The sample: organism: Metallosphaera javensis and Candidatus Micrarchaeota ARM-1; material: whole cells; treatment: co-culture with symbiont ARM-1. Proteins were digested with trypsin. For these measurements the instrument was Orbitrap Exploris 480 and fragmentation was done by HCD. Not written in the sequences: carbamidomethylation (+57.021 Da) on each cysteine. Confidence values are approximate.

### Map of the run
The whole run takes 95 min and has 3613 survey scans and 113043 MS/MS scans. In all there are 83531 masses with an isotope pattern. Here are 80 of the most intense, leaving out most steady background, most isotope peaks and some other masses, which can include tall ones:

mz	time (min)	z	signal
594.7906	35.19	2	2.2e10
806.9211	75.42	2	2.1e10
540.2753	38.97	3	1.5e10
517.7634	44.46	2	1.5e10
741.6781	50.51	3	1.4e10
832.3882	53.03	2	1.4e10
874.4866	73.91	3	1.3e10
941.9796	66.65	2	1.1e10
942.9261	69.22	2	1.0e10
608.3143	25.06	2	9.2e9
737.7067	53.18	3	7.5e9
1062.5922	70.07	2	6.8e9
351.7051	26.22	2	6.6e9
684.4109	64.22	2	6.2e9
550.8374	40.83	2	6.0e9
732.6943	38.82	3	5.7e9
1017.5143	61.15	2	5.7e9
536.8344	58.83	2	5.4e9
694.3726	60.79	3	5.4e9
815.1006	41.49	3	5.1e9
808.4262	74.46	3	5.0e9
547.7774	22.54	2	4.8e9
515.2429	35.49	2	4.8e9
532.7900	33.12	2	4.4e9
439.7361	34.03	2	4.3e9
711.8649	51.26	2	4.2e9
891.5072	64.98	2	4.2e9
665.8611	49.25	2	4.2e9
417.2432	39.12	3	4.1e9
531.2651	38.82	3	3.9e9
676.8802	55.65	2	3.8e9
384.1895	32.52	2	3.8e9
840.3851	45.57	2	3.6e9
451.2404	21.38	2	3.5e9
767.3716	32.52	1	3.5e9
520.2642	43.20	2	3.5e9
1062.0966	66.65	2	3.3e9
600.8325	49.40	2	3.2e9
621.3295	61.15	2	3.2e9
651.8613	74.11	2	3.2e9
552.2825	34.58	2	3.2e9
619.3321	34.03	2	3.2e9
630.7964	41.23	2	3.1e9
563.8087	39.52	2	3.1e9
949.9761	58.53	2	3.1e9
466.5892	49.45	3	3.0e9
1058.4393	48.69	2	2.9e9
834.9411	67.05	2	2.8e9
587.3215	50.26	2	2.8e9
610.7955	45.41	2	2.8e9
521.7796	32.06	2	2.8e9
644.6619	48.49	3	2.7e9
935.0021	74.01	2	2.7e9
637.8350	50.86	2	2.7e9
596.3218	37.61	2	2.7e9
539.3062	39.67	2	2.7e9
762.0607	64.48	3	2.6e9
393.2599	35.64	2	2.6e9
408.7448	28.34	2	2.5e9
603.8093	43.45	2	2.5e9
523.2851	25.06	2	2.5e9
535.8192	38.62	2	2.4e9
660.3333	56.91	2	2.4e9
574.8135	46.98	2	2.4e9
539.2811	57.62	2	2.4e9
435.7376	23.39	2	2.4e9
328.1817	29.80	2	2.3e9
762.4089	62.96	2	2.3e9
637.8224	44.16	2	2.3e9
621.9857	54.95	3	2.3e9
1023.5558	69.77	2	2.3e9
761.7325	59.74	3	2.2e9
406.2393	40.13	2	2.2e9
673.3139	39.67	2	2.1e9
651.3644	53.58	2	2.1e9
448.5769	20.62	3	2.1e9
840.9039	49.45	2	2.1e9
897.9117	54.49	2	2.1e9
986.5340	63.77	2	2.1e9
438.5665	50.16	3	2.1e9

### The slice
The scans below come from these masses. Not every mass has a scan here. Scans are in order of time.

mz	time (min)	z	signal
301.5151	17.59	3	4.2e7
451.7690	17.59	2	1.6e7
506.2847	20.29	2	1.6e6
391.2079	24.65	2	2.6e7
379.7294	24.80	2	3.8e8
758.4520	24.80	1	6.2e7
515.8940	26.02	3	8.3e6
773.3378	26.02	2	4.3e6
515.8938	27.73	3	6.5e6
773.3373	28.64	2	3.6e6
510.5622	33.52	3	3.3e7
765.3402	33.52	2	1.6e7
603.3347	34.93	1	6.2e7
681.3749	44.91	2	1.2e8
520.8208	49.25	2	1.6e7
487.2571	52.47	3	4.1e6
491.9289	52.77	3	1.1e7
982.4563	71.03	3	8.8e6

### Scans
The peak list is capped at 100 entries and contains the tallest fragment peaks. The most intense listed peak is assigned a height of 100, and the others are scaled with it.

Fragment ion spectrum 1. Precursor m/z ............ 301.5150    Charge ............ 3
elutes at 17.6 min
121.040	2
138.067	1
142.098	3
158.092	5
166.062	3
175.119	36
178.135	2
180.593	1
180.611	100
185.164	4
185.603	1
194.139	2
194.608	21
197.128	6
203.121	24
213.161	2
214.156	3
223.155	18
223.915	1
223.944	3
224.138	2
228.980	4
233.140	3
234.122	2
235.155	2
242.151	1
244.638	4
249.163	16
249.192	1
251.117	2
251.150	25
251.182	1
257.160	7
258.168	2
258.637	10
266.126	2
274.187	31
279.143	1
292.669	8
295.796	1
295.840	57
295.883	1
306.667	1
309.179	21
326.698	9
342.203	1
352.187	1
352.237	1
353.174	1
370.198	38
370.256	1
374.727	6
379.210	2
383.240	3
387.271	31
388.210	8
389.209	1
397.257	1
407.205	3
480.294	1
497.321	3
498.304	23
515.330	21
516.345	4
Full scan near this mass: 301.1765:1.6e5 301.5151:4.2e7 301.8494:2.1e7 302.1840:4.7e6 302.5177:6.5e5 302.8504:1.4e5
Marked peaks: 175.119 [y1+ +R] | 274.187 [y2+ +V] | 387.271 [y3+ +L] | 194.139 [y3++] | 515.330 [y4+ +Q] | 258.168 [y4++] | 326.698 [y5++ +H] | 383.240 [y6++ +L] | 251.150 [b2+ +HL] | 388.210 [b3+ +H] | 194.608 [b3++] | 258.637 [b4++ +Q] | 158.092 [y1-NH3+] | 257.160 [y2-NH3+] | 497.321 [y4-H2O+] | 498.304 [y4-NH3+] | 374.727 [y6-NH3++] | 233.140 [b2-H2O+] | 370.198 [b3-H2O+] | 185.603 [b3-H2O++] | 306.667 [b5-NH3++] | 223.155 [a2+] | 295.840 [prec-NH3+++] | 185.164 [internal LV-CO] | 213.161 [internal LV] | 214.156 [internal QL-CO] | 242.151 [internal QL] | 266.126 [internal HQ] | 379.210 [internal LHQ]
Putative IDs:
* HLHQLVR (0.99)

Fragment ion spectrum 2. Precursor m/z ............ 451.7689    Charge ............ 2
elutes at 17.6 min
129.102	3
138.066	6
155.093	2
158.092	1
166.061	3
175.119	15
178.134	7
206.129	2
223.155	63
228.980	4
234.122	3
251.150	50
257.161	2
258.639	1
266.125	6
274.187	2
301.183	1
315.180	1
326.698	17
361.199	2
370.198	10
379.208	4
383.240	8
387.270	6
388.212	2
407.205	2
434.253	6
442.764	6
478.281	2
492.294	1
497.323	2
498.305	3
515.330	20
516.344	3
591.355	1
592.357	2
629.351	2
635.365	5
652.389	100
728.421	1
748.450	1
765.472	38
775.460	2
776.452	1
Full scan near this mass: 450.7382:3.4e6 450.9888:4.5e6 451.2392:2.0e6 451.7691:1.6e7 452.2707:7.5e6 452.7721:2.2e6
Same neutral mass as scan 1, at another charge and at about the same time. Recurring here: that scan's b3+, b4++, y1+, y2+, y3+, y4+, y5++ and y6++.
Marked peaks: 175.119 [y1+ +R] | 274.187 [y2+ +V] | 387.270 [y3+ +L] | 515.330 [y4+ +Q] | 652.389 [y5+ +H] | 326.698 [y5++] | 765.472 [y6+ +L] | 383.240 [y6++] | 251.150 [b2+ +HL] | 388.212 [b3+ +H] | 258.639 [b4++ +Q] | 629.351 [b5+ +L] | 315.180 [b5++] | 728.421 [b6+ +V] | 158.092 [y1-NH3+] | 257.161 [y2-NH3+] | 497.323 [y4-H2O+] | 498.305 [y4-NH3+] | 635.365 [y5-NH3+] | 748.450 [y6-NH3+] | 370.198 [b3-H2O+] | 223.155 [a2+] | 442.764 [prec-H2O++] | 266.125 [internal HQ] | 379.208 [internal LHQ] | 478.281 [internal HQLV] | 492.294 [internal LHQL]
Putative IDs:
* HLHQLVR (0.99)

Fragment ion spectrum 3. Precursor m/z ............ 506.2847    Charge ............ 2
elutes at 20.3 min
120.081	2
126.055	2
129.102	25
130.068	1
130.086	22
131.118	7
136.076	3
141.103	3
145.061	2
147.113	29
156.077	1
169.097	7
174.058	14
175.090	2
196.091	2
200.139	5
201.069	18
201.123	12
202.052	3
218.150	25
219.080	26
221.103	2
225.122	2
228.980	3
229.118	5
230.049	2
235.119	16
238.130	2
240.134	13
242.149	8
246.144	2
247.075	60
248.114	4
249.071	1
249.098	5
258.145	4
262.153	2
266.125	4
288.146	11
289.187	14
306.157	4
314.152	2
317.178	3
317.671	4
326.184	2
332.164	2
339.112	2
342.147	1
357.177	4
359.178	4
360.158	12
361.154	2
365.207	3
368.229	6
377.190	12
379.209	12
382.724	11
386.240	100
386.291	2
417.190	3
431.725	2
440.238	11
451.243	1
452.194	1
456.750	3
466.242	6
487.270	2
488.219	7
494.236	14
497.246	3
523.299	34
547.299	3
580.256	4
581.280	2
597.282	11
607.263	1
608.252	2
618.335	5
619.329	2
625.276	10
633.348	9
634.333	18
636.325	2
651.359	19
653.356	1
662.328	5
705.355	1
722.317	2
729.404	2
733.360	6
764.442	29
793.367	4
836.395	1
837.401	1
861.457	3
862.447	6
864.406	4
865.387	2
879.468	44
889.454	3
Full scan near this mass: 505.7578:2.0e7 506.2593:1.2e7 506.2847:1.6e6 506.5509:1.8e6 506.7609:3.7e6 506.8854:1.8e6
Marked peaks: no ion series assigned
Putative IDs: none found
Some peaks fit a peptide that may have been co-isolated: MDLQHPAAK, 2+, precursor 505.76. Ions: 147.113 [y1+] | 218.150 [y2+] | 247.075 [b2+] | 289.187 [y3+] | 360.158 [b3+] | 386.240 [y4+] | 488.219 [b4+] | 523.299 [y5+] | 625.276 [b5+] | 651.359 [y6+] | 764.442 [y7+] | 793.367 [b7+] | 864.406 [b8+] | 879.468 [y8+]

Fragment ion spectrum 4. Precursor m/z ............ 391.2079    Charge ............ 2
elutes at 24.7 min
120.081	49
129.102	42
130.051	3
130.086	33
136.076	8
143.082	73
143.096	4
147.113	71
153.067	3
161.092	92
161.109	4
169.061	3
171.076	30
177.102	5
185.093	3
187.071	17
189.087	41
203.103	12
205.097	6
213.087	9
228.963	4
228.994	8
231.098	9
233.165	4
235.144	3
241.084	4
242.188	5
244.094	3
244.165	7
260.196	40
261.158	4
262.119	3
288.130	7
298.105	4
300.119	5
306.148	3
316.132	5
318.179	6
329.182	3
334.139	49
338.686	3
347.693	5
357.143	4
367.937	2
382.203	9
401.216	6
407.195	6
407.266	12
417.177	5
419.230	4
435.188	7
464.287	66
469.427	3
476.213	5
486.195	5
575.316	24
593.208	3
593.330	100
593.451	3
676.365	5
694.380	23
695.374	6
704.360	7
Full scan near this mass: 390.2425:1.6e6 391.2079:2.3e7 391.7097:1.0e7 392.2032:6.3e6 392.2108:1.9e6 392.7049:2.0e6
Marked peaks: 147.113 [y1+ +K] | 260.196 [y2+ +I] | 407.266 [y3+ +F] | 464.287 [y4+ +G] | 593.330 [y5+ +E] | 694.380 [y6+ +T] | 347.693 [y6++] | 189.087 [b2+ +ST] | 129.102 [y1-H2O+] | 130.086 [y1-NH3+] | 242.188 [y2-H2O+] | 575.316 [y5-H2O+] | 676.365 [y6-H2O+] | 338.686 [y6-H2O++] | 171.076 [b2-H2O+] | 300.119 [b3-H2O+] | 357.143 [b4-H2O+] | 161.092 [a2+] | 382.203 [prec-H2O++] | 169.061 [internal EG-H2O] | 177.102 [internal GF-CO] | 187.071 [internal EG] | 203.103 [internal TE-CO] | 205.097 [internal GF] | 213.087 [internal TE-H2O] | 231.098 [internal TE] | 233.165 [internal FI-CO] | 261.158 [internal FI] | 316.132 [internal EGF-H2O] | 318.179 [internal GFI] | 334.139 [internal EGF] | 435.188 [internal TEGF] | 120.081 [imm. F]
Putative IDs:
* STEGFIK (0.95)

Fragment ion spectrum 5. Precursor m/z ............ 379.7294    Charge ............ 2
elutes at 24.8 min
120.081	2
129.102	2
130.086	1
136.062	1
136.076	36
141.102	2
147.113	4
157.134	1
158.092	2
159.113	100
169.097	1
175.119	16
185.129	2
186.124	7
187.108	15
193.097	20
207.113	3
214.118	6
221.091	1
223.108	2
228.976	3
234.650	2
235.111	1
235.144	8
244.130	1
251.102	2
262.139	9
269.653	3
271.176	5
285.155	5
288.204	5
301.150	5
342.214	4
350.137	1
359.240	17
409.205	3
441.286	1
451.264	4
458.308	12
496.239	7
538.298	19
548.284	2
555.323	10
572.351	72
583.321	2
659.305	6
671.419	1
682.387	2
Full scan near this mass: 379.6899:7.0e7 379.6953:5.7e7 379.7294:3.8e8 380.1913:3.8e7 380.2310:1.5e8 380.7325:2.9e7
Marked peaks: 175.119 [y1+ +R] | 288.204 [y2+ +I] | 359.240 [y3+ +A] | 458.308 [y4+ +V] | 572.351 [y5+ +N] | 671.419 [y6+ +V] | 187.108 [b2+ +SV] | 301.150 [b3+ +N] | 158.092 [y1-NH3+] | 271.176 [y2-NH3+] | 342.214 [y3-NH3+] | 441.286 [y4-NH3+] | 555.323 [y5-NH3+] | 169.097 [b2-H2O+] | 159.113 [a2+] | 157.134 [internal AI-CO] | 185.129 [internal AI] | 186.124 [internal VN-CO] | 214.118 [internal VN] | 285.155 [internal NVA]
Putative IDs:
* SVNVAIR (0.99)

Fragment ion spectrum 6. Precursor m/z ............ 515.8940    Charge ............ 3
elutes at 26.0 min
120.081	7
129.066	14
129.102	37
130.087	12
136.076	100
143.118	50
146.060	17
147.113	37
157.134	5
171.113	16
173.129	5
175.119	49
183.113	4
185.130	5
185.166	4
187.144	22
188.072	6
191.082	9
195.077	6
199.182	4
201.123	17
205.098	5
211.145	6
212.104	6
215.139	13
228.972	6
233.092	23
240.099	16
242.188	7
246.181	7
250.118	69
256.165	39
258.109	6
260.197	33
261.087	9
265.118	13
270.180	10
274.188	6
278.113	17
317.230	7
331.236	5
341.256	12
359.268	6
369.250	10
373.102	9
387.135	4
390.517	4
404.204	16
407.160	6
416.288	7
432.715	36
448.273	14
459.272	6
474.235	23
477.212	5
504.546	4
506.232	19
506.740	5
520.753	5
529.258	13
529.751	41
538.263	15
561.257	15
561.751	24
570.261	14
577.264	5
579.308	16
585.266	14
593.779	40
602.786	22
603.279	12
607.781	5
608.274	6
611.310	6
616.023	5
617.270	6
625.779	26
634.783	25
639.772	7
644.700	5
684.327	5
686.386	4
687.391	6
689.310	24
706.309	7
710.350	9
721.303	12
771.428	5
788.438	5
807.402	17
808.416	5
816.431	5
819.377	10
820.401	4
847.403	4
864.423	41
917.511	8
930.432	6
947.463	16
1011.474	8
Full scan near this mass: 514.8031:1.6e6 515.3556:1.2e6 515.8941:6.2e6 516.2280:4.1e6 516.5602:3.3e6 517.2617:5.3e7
Marked peaks: 175.119 [y1+ +R] | 317.230 [y2+ +K[+14.0157]] | 448.273 [y3+ +M] | 579.308 [y4+ +M] | 710.350 [y5+ +M] | 807.402 [y6+ +P] | 404.204 [y6++] | 864.423 [y7+ +G] | 432.715 [y7++] | 506.232 [y8++ +M[+15.9949]] | 570.261 [y9++ +Q] | 634.783 [y10++ +E] | 278.113 [b2+ +NY] | 407.160 [b3+ +E] | 847.403 [y7-NH3+] | 947.463 [y8-CH4SO+] | 474.235 [y8-CH4SO++] | 538.263 [y9-CH4SO++] | 561.751 [y9-NH3++] | 602.786 [y10-CH4SO++] | 625.779 [y10-H2O++] | 261.087 [b2-NH3+] | 250.118 [a2+] | 136.076 [imm. Y]
Putative IDs:
* NYEQM[+15.9949]GPMMMK[+14.0157]R (0.90)

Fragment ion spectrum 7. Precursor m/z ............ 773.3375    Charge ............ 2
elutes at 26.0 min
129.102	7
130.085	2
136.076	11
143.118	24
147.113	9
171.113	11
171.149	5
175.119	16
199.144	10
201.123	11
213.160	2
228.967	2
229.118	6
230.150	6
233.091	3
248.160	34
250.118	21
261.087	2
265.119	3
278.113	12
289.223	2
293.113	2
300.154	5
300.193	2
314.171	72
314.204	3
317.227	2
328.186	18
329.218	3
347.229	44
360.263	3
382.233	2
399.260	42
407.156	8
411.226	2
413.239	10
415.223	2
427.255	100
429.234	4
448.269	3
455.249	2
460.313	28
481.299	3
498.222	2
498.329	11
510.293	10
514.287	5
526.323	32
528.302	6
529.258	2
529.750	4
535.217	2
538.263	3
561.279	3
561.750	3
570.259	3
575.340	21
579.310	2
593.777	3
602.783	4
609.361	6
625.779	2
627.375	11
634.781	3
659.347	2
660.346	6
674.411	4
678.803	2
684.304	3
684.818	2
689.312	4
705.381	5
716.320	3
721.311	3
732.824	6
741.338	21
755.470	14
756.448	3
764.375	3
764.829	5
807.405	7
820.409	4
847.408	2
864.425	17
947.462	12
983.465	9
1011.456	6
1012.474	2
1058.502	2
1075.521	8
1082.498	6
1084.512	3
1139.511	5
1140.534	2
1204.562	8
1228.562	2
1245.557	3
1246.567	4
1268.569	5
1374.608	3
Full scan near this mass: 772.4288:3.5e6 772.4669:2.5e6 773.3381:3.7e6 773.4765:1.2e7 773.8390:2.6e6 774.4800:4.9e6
The same neutral mass as scan 6, in a different charge state and at about the same time. The peaks in common include scan 6's y1+, y2+, y3+, y4+, y6+, y7+, y9++ and y10++.
Marked peaks: 175.119 [y1+ +R] | 317.227 [y2+ +K[+14.0157]] | 448.269 [y3+ +M] | 579.310 [y4+ +M] | 807.405 [y6+ +PM] | 864.425 [y7+ +G] | 1011.456 [y8+ +M[+15.9949]] | 1139.511 [y9+ +Q] | 570.259 [y9++] | 1268.569 [y10+ +E] | 634.781 [y10++] | 716.320 [y11++ +Y] | 278.113 [b2+ +NY] | 407.156 [b3+ +E] | 535.217 [b4+ +Q] | 847.408 [y7-NH3+] | 947.462 [y8-CH4SO+] | 1075.521 [y9-CH4SO+] | 538.263 [y9-CH4SO++] | 561.750 [y9-NH3++] | 1204.562 [y10-CH4SO+] | 602.783 [y10-CH4SO++] | 625.779 [y10-H2O++] | 261.087 [b2-NH3+] | 250.118 [a2+] | 741.338 [prec-CH4SO++] | 764.829 [prec-NH3++] | 136.076 [imm. Y]
Putative IDs:
* NYEQM[+15.9949]GPMMMK[+14.0157]R (0.75)

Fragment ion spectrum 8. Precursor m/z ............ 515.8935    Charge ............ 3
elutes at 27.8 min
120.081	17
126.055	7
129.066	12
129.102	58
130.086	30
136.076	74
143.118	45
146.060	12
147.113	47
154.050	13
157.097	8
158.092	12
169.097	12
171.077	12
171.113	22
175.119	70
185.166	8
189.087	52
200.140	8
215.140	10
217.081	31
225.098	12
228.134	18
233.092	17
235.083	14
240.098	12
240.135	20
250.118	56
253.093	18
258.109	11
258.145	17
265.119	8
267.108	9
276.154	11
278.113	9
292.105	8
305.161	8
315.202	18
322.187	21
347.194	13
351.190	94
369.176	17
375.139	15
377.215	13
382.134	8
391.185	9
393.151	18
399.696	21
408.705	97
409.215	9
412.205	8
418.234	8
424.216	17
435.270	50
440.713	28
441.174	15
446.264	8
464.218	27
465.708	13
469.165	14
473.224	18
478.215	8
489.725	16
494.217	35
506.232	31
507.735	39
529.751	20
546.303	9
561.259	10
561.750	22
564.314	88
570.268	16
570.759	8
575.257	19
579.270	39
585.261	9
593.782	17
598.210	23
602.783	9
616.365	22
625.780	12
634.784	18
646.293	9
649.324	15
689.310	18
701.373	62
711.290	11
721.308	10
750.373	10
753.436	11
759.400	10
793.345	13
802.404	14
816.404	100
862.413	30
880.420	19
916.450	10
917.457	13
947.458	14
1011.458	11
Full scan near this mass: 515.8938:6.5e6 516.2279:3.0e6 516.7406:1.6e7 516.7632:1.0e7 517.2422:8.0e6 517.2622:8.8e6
Marked peaks: 175.119 [y1+ +R] | 412.205 [y6++] | 880.420 [y7+ +G] | 440.713 [y7++] | 1011.458 [y8+ +M] | 506.232 [y8++] | 570.268 [y9++ +Q] | 634.784 [y10++ +E] | 278.113 [b2+ +NY] | 158.092 [y1-NH3+] | 759.400 [y6-CH4SO+] | 947.458 [y8-CH4SO+] | 561.750 [y9-NH3++] | 602.783 [y10-CH4SO++] | 625.780 [y10-H2O++] | 250.118 [a2+] | 136.076 [imm. Y]
Putative IDs:
* NYEQMGPMM[+15.9949]MK[+14.0157]R (0.30)
* NYEQMGPM[+15.9949]MMK[+14.0157]R (0.20)
* NYEQMGPMMM[+15.9949]K[+14.0157]R (0.15)
Localization is not certain.

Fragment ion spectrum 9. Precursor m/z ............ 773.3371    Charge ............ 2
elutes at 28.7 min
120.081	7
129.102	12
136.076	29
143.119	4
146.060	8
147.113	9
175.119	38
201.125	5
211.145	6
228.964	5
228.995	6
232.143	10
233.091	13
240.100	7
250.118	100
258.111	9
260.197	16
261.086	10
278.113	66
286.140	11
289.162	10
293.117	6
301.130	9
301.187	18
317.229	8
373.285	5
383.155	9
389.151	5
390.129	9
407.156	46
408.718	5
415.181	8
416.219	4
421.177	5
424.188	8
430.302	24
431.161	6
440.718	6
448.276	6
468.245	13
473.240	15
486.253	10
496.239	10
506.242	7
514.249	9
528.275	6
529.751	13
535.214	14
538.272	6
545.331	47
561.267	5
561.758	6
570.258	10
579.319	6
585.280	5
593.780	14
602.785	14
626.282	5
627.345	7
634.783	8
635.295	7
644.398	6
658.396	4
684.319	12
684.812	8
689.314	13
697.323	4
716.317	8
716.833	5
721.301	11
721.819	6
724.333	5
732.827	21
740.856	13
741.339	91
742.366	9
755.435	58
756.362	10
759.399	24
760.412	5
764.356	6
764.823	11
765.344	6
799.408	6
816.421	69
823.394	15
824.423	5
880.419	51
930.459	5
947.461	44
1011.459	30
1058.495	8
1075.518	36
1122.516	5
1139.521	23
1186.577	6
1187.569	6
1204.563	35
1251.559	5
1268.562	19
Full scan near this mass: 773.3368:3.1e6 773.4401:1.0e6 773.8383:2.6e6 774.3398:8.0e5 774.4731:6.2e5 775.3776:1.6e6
The same neutral mass as scan 6, in a different charge state, but 3 min later. A modification may sit on another residue here, which would move the fragments between the two sites. Shared peaks include scan 6's b3+, y1+, y2+, y3+, y4+, y8++, y9++ and y10++.
Marked peaks: 175.119 [y1+ +R] | 317.229 [y2+ +K[+14.0157]] | 448.276 [y3+ +M] | 579.319 [y4+ +M] | 823.394 [y6+ +PM[+15.9949]] | 880.419 [y7+ +G] | 440.718 [y7++] | 1011.459 [y8+ +M] | 506.242 [y8++] | 1139.521 [y9+ +Q] | 570.258 [y9++] | 1268.562 [y10+ +E] | 634.783 [y10++] | 716.317 [y11++ +Y] | 278.113 [b2+ +NY] | 407.156 [b3+ +E] | 535.214 [b4+ +Q] | 759.399 [y6-CH4SO+] | 816.421 [y7-CH4SO+] | 947.461 [y8-CH4SO+] | 1075.518 [y9-CH4SO+] | 561.758 [y9-NH3++] | 1204.563 [y10-CH4SO+] | 602.785 [y10-CH4SO++] | 684.319 [y11-CH4SO++] | 261.086 [b2-NH3+] | 389.151 [b3-H2O+] | 390.129 [b3-NH3+] | 250.118 [a2+] | 741.339 [prec-CH4SO++] | 764.823 [prec-NH3++] | 136.076 [imm. Y]
Putative IDs:
* NYEQMGPM[+15.9949]MMK[+14.0157]R (0.65)
* NYEQMGPMM[+15.9949]MK[+14.0157]R (0.20)
Localization is not certain.

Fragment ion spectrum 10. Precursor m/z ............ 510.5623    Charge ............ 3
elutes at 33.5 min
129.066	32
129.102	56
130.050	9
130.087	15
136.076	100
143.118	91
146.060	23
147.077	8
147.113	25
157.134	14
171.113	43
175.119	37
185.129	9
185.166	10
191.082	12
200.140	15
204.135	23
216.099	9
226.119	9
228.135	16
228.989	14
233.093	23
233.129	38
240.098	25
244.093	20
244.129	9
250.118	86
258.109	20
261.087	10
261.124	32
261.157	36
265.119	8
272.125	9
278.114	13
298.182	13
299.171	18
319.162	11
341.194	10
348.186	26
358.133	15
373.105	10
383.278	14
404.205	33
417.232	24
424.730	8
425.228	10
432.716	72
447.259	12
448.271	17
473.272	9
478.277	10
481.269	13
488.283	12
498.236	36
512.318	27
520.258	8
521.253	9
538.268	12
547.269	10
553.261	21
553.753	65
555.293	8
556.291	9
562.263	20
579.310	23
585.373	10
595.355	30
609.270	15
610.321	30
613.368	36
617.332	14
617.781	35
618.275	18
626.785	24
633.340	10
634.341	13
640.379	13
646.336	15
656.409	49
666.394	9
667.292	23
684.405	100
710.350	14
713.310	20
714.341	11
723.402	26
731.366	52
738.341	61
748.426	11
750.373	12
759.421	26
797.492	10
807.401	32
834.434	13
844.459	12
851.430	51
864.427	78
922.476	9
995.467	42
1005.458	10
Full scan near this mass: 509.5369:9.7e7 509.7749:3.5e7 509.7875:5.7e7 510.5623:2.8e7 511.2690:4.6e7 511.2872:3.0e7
Against scan 6, this peptide measures about 16.00 Da lighter. The peaks in common include scan 6's y1+, y3+, y4+, y5+, y6+, y6++, y7+ and y7++. Shifted by that mass, divided by the ion's charge: scan 6's y8++ to 498.236, y9++ to 562.263, y10++ to 626.785.
Marked peaks: 175.119 [y1+ +R] | 448.271 [y3+ +MK[+14.0157]] | 579.310 [y4+ +M] | 710.350 [y5+ +M] | 807.401 [y6+ +P] | 404.205 [y6++] | 864.427 [y7+ +G] | 432.716 [y7++] | 995.467 [y8+ +M] | 498.236 [y8++] | 562.263 [y9++ +Q] | 626.785 [y10++ +E] | 278.114 [b2+ +NY] | 553.753 [y9-NH3++] | 617.781 [y10-H2O++] | 618.275 [y10-NH3++] | 261.087 [b2-NH3+] | 250.118 [a2+] | 136.076 [imm. Y]
Putative IDs:
* NYEQMGPMMMK[+14.0157]R (0.85)

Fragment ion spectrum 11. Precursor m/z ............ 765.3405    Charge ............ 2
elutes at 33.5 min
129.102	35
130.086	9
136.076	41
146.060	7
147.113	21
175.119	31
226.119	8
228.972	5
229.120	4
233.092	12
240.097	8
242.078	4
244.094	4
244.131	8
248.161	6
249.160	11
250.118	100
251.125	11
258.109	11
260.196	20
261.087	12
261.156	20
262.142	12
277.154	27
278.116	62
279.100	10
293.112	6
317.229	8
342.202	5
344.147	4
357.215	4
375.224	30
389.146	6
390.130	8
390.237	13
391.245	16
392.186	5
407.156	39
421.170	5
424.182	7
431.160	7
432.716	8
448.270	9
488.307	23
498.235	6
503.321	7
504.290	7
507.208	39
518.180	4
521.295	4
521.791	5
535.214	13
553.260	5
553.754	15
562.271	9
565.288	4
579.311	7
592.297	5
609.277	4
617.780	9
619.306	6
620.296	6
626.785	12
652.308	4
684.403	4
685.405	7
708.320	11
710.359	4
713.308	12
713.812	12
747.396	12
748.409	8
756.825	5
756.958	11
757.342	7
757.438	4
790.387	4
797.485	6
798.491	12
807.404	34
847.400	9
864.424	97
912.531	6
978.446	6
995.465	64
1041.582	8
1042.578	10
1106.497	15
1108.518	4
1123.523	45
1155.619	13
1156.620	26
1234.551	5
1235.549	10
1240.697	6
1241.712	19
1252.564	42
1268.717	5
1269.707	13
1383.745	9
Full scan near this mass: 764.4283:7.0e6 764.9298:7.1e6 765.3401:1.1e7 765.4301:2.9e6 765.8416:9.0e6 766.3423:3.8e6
Same neutral mass as scan 10, in a different charge state and at about the same time. Recurring here: scan 10's y4+, y6+, y7+, y7++, y8+, y8++, y9++ and y10++.
Marked peaks: 175.119 [y1+ +R] | 317.229 [y2+ +K[+14.0157]] | 448.270 [y3+ +M] | 579.311 [y4+ +M] | 807.404 [y6+ +PM] | 864.424 [y7+ +G] | 432.716 [y7++] | 995.465 [y8+ +M] | 498.235 [y8++] | 1123.523 [y9+ +Q] | 562.271 [y9++] | 1252.564 [y10+ +E] | 626.785 [y10++] | 708.320 [y11++ +Y] | 278.116 [b2+ +NY] | 407.156 [b3+ +E] | 535.214 [b4+ +Q] | 847.400 [y7-NH3+] | 978.446 [y8-NH3+] | 1106.497 [y9-NH3+] | 553.754 [y9-NH3++] | 1234.551 [y10-H2O+] | 1235.549 [y10-NH3+] | 617.780 [y10-H2O++] | 261.087 [b2-NH3+] | 389.146 [b3-H2O+] | 390.130 [b3-NH3+] | 250.118 [a2+] | 756.825 [prec-NH3++] | 240.097 [internal EQ-H2O] | 258.109 [internal EQ] | 293.112 [internal YE] | 421.170 [internal YEQ] | 136.076 [imm. Y]
Putative IDs:
* NYEQMGPMMMK[+14.0157]R (0.90)

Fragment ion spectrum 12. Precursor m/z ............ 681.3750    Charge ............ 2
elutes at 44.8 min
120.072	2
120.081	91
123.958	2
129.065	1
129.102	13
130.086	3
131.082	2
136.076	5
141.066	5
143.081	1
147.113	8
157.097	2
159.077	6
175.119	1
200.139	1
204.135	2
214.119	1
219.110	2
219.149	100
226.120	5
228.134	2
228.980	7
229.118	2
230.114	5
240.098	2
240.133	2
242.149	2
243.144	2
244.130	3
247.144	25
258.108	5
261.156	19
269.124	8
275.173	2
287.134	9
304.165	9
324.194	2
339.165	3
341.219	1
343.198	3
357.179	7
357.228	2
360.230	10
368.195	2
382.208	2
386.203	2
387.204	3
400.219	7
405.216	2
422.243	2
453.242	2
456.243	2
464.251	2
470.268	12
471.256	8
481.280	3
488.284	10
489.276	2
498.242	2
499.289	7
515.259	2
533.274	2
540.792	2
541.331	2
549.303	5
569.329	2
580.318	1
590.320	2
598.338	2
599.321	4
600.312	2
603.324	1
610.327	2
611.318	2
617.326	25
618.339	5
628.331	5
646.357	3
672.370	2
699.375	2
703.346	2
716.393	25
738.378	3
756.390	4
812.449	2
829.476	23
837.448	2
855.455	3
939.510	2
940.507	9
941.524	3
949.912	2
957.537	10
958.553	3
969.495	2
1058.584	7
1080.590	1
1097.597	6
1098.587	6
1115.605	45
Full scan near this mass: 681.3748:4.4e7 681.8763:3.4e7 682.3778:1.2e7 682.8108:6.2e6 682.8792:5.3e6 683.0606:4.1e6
Marked peaks: 147.113 [y1+ +K] | 261.156 [y2+ +N] | 488.284 [y4+ +QV] | 617.326 [y5+ +E] | 716.393 [y6+ +V] | 829.476 [y7+ +L] | 957.537 [y8+ +Q] | 1058.584 [y9+ +T] | 1115.605 [y10+ +G] | 247.144 [b2+ +FV] | 304.165 [b3+ +G] | 405.216 [b4+ +T] | 533.274 [b5+ +Q] | 646.357 [b6+ +L] | 129.102 [y1-H2O+] | 130.086 [y1-NH3+] | 243.144 [y2-H2O+] | 244.130 [y2-NH3+] | 343.198 [y3-NH3+] | 471.256 [y4-NH3+] | 599.321 [y5-H2O+] | 812.449 [y7-NH3+] | 940.507 [y8-NH3+] | 470.268 [y8-H2O++] | 1097.597 [y10-H2O+] | 1098.587 [y10-NH3+] | 549.303 [y10-H2O++] | 387.204 [b4-H2O+] | 515.259 [b5-H2O+] | 219.149 [a2+] | 672.370 [prec-H2O++] | 131.082 [internal GT-CO] | 141.066 [internal GT-H2O] | 157.097 [internal VG] | 159.077 [internal GT] | 200.139 [internal QV-CO] | 214.119 [internal VN] | 228.134 [internal QV] | 229.118 [internal VE] | 230.114 [internal TQ] | 240.098 [internal EQ-H2O] | 242.149 [internal QL] | 258.108 [internal EQ] | 269.124 [internal GTQ-H2O] | 287.134 [internal GTQ] | 339.165 [internal VEQ-H2O] | 341.219 [internal QLV] | 357.179 [internal VEQ] | 386.203 [internal VGTQ] | 400.219 [internal GTQL] | 456.243 [internal VEQV] | 120.081 [imm. F]
Putative IDs:
* FVGTQLVEQVNK (0.99)

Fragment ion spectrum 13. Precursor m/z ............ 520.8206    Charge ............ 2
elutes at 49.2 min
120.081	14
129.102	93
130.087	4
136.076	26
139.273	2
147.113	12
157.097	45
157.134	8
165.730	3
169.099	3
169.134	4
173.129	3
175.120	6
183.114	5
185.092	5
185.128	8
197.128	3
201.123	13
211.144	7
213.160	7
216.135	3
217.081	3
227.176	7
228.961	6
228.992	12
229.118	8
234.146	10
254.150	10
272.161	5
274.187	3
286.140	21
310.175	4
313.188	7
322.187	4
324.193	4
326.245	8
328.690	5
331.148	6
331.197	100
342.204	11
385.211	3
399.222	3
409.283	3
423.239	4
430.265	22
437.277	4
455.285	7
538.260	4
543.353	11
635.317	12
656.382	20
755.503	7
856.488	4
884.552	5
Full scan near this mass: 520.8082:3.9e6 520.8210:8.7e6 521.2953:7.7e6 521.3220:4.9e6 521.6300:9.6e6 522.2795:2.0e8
Marked peaks: 147.113 [y1+ +K] | 234.146 [y2+ +S] | 331.197 [y3+ +P] | 430.265 [y4+ +V] | 543.353 [y5+ +L] | 755.503 [y7+ +VL] | 884.552 [y8+ +E] | 157.097 [b2+ +GV] | 286.140 [b3+ +E] | 385.211 [b4+ +V] | 130.087 [y1-NH3+] | 216.135 [y2-H2O+] | 313.188 [y3-H2O+] | 129.102 [a2+] | 169.134 [internal VP-CO] | 185.092 [internal PS] | 197.128 [internal VP] | 201.123 [internal VE-CO] | 213.160 [internal VL] | 227.176 [internal LL] | 229.118 [internal VE] | 324.193 [internal EVL-H2O] | 326.245 [internal VLL] | 342.204 [internal EVL] | 455.285 [internal EVLL]
Putative IDs:
* GVEVLLVPSK (0.99)

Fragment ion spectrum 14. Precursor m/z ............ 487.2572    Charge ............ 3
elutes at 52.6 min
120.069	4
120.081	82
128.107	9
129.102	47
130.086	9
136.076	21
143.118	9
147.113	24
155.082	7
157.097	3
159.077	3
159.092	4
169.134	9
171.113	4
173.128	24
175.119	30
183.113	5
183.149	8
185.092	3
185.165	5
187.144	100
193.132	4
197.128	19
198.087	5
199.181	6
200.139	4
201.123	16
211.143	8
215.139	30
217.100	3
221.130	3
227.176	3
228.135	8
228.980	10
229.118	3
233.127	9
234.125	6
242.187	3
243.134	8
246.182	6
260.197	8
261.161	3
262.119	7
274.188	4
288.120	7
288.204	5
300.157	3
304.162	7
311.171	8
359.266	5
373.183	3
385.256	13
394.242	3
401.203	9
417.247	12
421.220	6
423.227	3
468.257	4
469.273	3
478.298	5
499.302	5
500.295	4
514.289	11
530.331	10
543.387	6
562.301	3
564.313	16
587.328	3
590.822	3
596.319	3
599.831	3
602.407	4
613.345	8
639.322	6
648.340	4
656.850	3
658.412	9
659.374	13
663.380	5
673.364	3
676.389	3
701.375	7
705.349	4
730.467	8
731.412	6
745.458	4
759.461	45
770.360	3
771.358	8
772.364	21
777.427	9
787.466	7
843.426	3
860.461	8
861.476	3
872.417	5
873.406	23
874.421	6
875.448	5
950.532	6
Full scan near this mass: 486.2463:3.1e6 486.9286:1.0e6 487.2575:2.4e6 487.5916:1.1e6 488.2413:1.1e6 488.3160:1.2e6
Marked peaks: 175.119 [y1+ +R] | 304.162 [y2+ +E] | 417.247 [y3+ +L] | 530.331 [y4+ +L] | 659.374 [y5+ +E] | 787.466 [y6+ +K] | 394.242 [y6++] | 950.532 [y7+ +Y] | 599.831 [y9++ +FT] | 656.850 [y10++ +N] | 262.119 [b2+ +FN] | 401.203 [b6++] | 590.822 [y9-H2O++] | 648.340 [y10-NH3++] | 234.125 [a2+] | 120.081 [imm. F] | 136.076 [imm. Y]
Putative IDs:
* FNFTYKELLER (0.99)

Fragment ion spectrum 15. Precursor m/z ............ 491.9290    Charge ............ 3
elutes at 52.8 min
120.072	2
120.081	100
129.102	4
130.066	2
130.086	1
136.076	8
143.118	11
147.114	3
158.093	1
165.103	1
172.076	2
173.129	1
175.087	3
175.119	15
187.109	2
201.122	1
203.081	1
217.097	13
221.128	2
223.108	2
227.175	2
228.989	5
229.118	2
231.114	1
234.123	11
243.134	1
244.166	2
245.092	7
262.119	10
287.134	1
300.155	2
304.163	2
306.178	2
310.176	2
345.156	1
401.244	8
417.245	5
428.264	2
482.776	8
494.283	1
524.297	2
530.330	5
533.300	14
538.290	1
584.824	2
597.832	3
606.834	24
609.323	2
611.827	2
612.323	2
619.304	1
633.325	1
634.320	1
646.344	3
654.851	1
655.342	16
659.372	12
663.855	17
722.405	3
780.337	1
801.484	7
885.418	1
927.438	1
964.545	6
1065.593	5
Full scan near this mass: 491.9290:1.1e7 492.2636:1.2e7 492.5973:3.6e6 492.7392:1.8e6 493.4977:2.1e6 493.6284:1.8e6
Compared with scan 14, this peptide measures about 14.02 Da heavier. The peaks in common include that scan's b2+, y1+, y2+, y3+, y4+ and y5+. Moved by the same mass, divided by the ion's charge: scan 14's y6+ to 801.484, y6++ to 401.244, y7+ to 964.545, y9++ to 606.834, y10++ to 663.855.
Marked peaks: 175.119 [y1+ +R] | 304.163 [y2+ +E] | 417.245 [y3+ +L] | 530.330 [y4+ +L] | 659.372 [y5+ +E] | 801.484 [y6+ +K[+14.0157]] | 401.244 [y6++] | 964.545 [y7+ +Y] | 482.776 [y7++] | 1065.593 [y8+ +T] | 533.300 [y8++] | 606.834 [y9++ +F] | 663.855 [y10++ +N] | 262.119 [b2+ +FN] | 158.093 [y1-NH3+] | 287.134 [y2-NH3+] | 524.297 [y8-H2O++] | 597.832 [y9-H2O++] | 654.851 [y10-H2O++] | 655.342 [y10-NH3++] | 245.092 [b2-NH3+] | 234.123 [a2+] | 227.175 [internal LL] | 243.134 [internal EL] | 120.081 [imm. F] | 136.076 [imm. Y]
Putative IDs:
* FNFTYK[+14.0157]ELLER (0.90)

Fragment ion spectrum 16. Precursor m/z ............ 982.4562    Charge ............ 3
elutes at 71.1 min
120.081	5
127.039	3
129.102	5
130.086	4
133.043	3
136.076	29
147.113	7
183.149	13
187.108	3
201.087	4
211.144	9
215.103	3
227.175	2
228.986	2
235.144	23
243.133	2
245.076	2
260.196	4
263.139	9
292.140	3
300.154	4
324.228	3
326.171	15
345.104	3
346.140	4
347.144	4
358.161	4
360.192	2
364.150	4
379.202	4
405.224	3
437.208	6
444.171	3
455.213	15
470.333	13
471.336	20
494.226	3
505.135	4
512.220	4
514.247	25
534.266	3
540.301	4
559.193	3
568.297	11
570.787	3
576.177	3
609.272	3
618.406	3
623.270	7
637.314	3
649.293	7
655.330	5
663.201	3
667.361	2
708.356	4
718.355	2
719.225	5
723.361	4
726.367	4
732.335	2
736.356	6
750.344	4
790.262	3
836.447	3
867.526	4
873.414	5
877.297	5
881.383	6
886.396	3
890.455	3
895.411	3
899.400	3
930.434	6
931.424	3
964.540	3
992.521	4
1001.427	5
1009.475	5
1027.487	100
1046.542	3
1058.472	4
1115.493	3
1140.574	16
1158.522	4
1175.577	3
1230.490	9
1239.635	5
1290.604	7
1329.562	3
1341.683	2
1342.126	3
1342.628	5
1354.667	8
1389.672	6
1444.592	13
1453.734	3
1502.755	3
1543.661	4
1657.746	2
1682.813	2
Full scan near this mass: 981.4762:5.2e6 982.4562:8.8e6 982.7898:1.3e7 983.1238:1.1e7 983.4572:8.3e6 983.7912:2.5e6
Marked peaks: 147.113 [y1+ +K] | 379.202 [y3+ +TM] | 494.226 [y4+ +D] | 623.270 [y5+ +E] | 736.356 [y6+ +I] | 873.414 [y7+ +H] | 437.208 [y7++] | 930.434 [y8+ +G] | 1027.487 [y9+ +P] | 514.247 [y9++] | 1140.574 [y10+ +I] | 570.787 [y10++] | 1239.635 [y11+ +V] | 1354.667 [y12+ +D] | 1453.734 [y13+ +V] | 1682.813 [y16+ +GGD] | 1058.472 [y20++] | 1342.126 [y25++] | 263.139 [b2+ +VY] | 360.192 [b3+ +P] | 129.102 [y1-H2O+] | 130.086 [y1-NH3+] | 1009.475 [y9-H2O+] | 235.144 [a2+] | 183.149 [internal PL-CO] | 187.108 [internal DV-CO] | 211.144 [internal PL] | 215.103 [internal DV] | 243.133 [internal EL] | 245.076 [internal DE] | 292.140 [internal PGH] | 326.171 [internal PLD] | 345.104 [internal DGGD] | 358.161 [internal LDE] | 405.224 [internal IPGH] | 455.213 [internal PLDE] | 534.266 [internal PGHIE] | 568.297 [internal PLDEL] | 649.293 [internal PGHIED] | 655.330 [internal PLDELS] | 133.043 [imm. C(cam)] | 136.076 [imm. Y] | 1342.628 [y25++ iso1]
Putative IDs:
* VYPLDELSACDGGDVDVIPGHIEDTMK (0.99)

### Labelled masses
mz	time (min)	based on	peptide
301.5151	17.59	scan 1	HLHQLVR
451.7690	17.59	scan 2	HLHQLVR
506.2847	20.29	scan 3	unlabelled
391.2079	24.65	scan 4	STEGFIK
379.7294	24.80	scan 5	SVNVAIR
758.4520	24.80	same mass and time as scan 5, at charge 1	SVNVAIR
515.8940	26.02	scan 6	NYEQM[+15.9949]GPMMMK[+14.0157]R
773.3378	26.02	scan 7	NYEQM[+15.9949]GPMMMK[+14.0157]R (uncertain)
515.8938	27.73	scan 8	NYEQMGPMM[+15.9949]MK[+14.0157]R (only a guess)
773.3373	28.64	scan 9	NYEQMGPM[+15.9949]MMK[+14.0157]R (site uncertain)
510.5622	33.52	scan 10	NYEQMGPMMMK[+14.0157]R
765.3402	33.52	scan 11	NYEQMGPMMMK[+14.0157]R
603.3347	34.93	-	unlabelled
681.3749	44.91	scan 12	FVGTQLVEQVNK
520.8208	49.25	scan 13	GVEVLLVPSK
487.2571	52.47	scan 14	FNFTYKELLER
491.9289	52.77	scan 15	FNFTYK[+14.0157]ELLER
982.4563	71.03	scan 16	VYPLDELSACDGGDVDVIPGHIEDTMK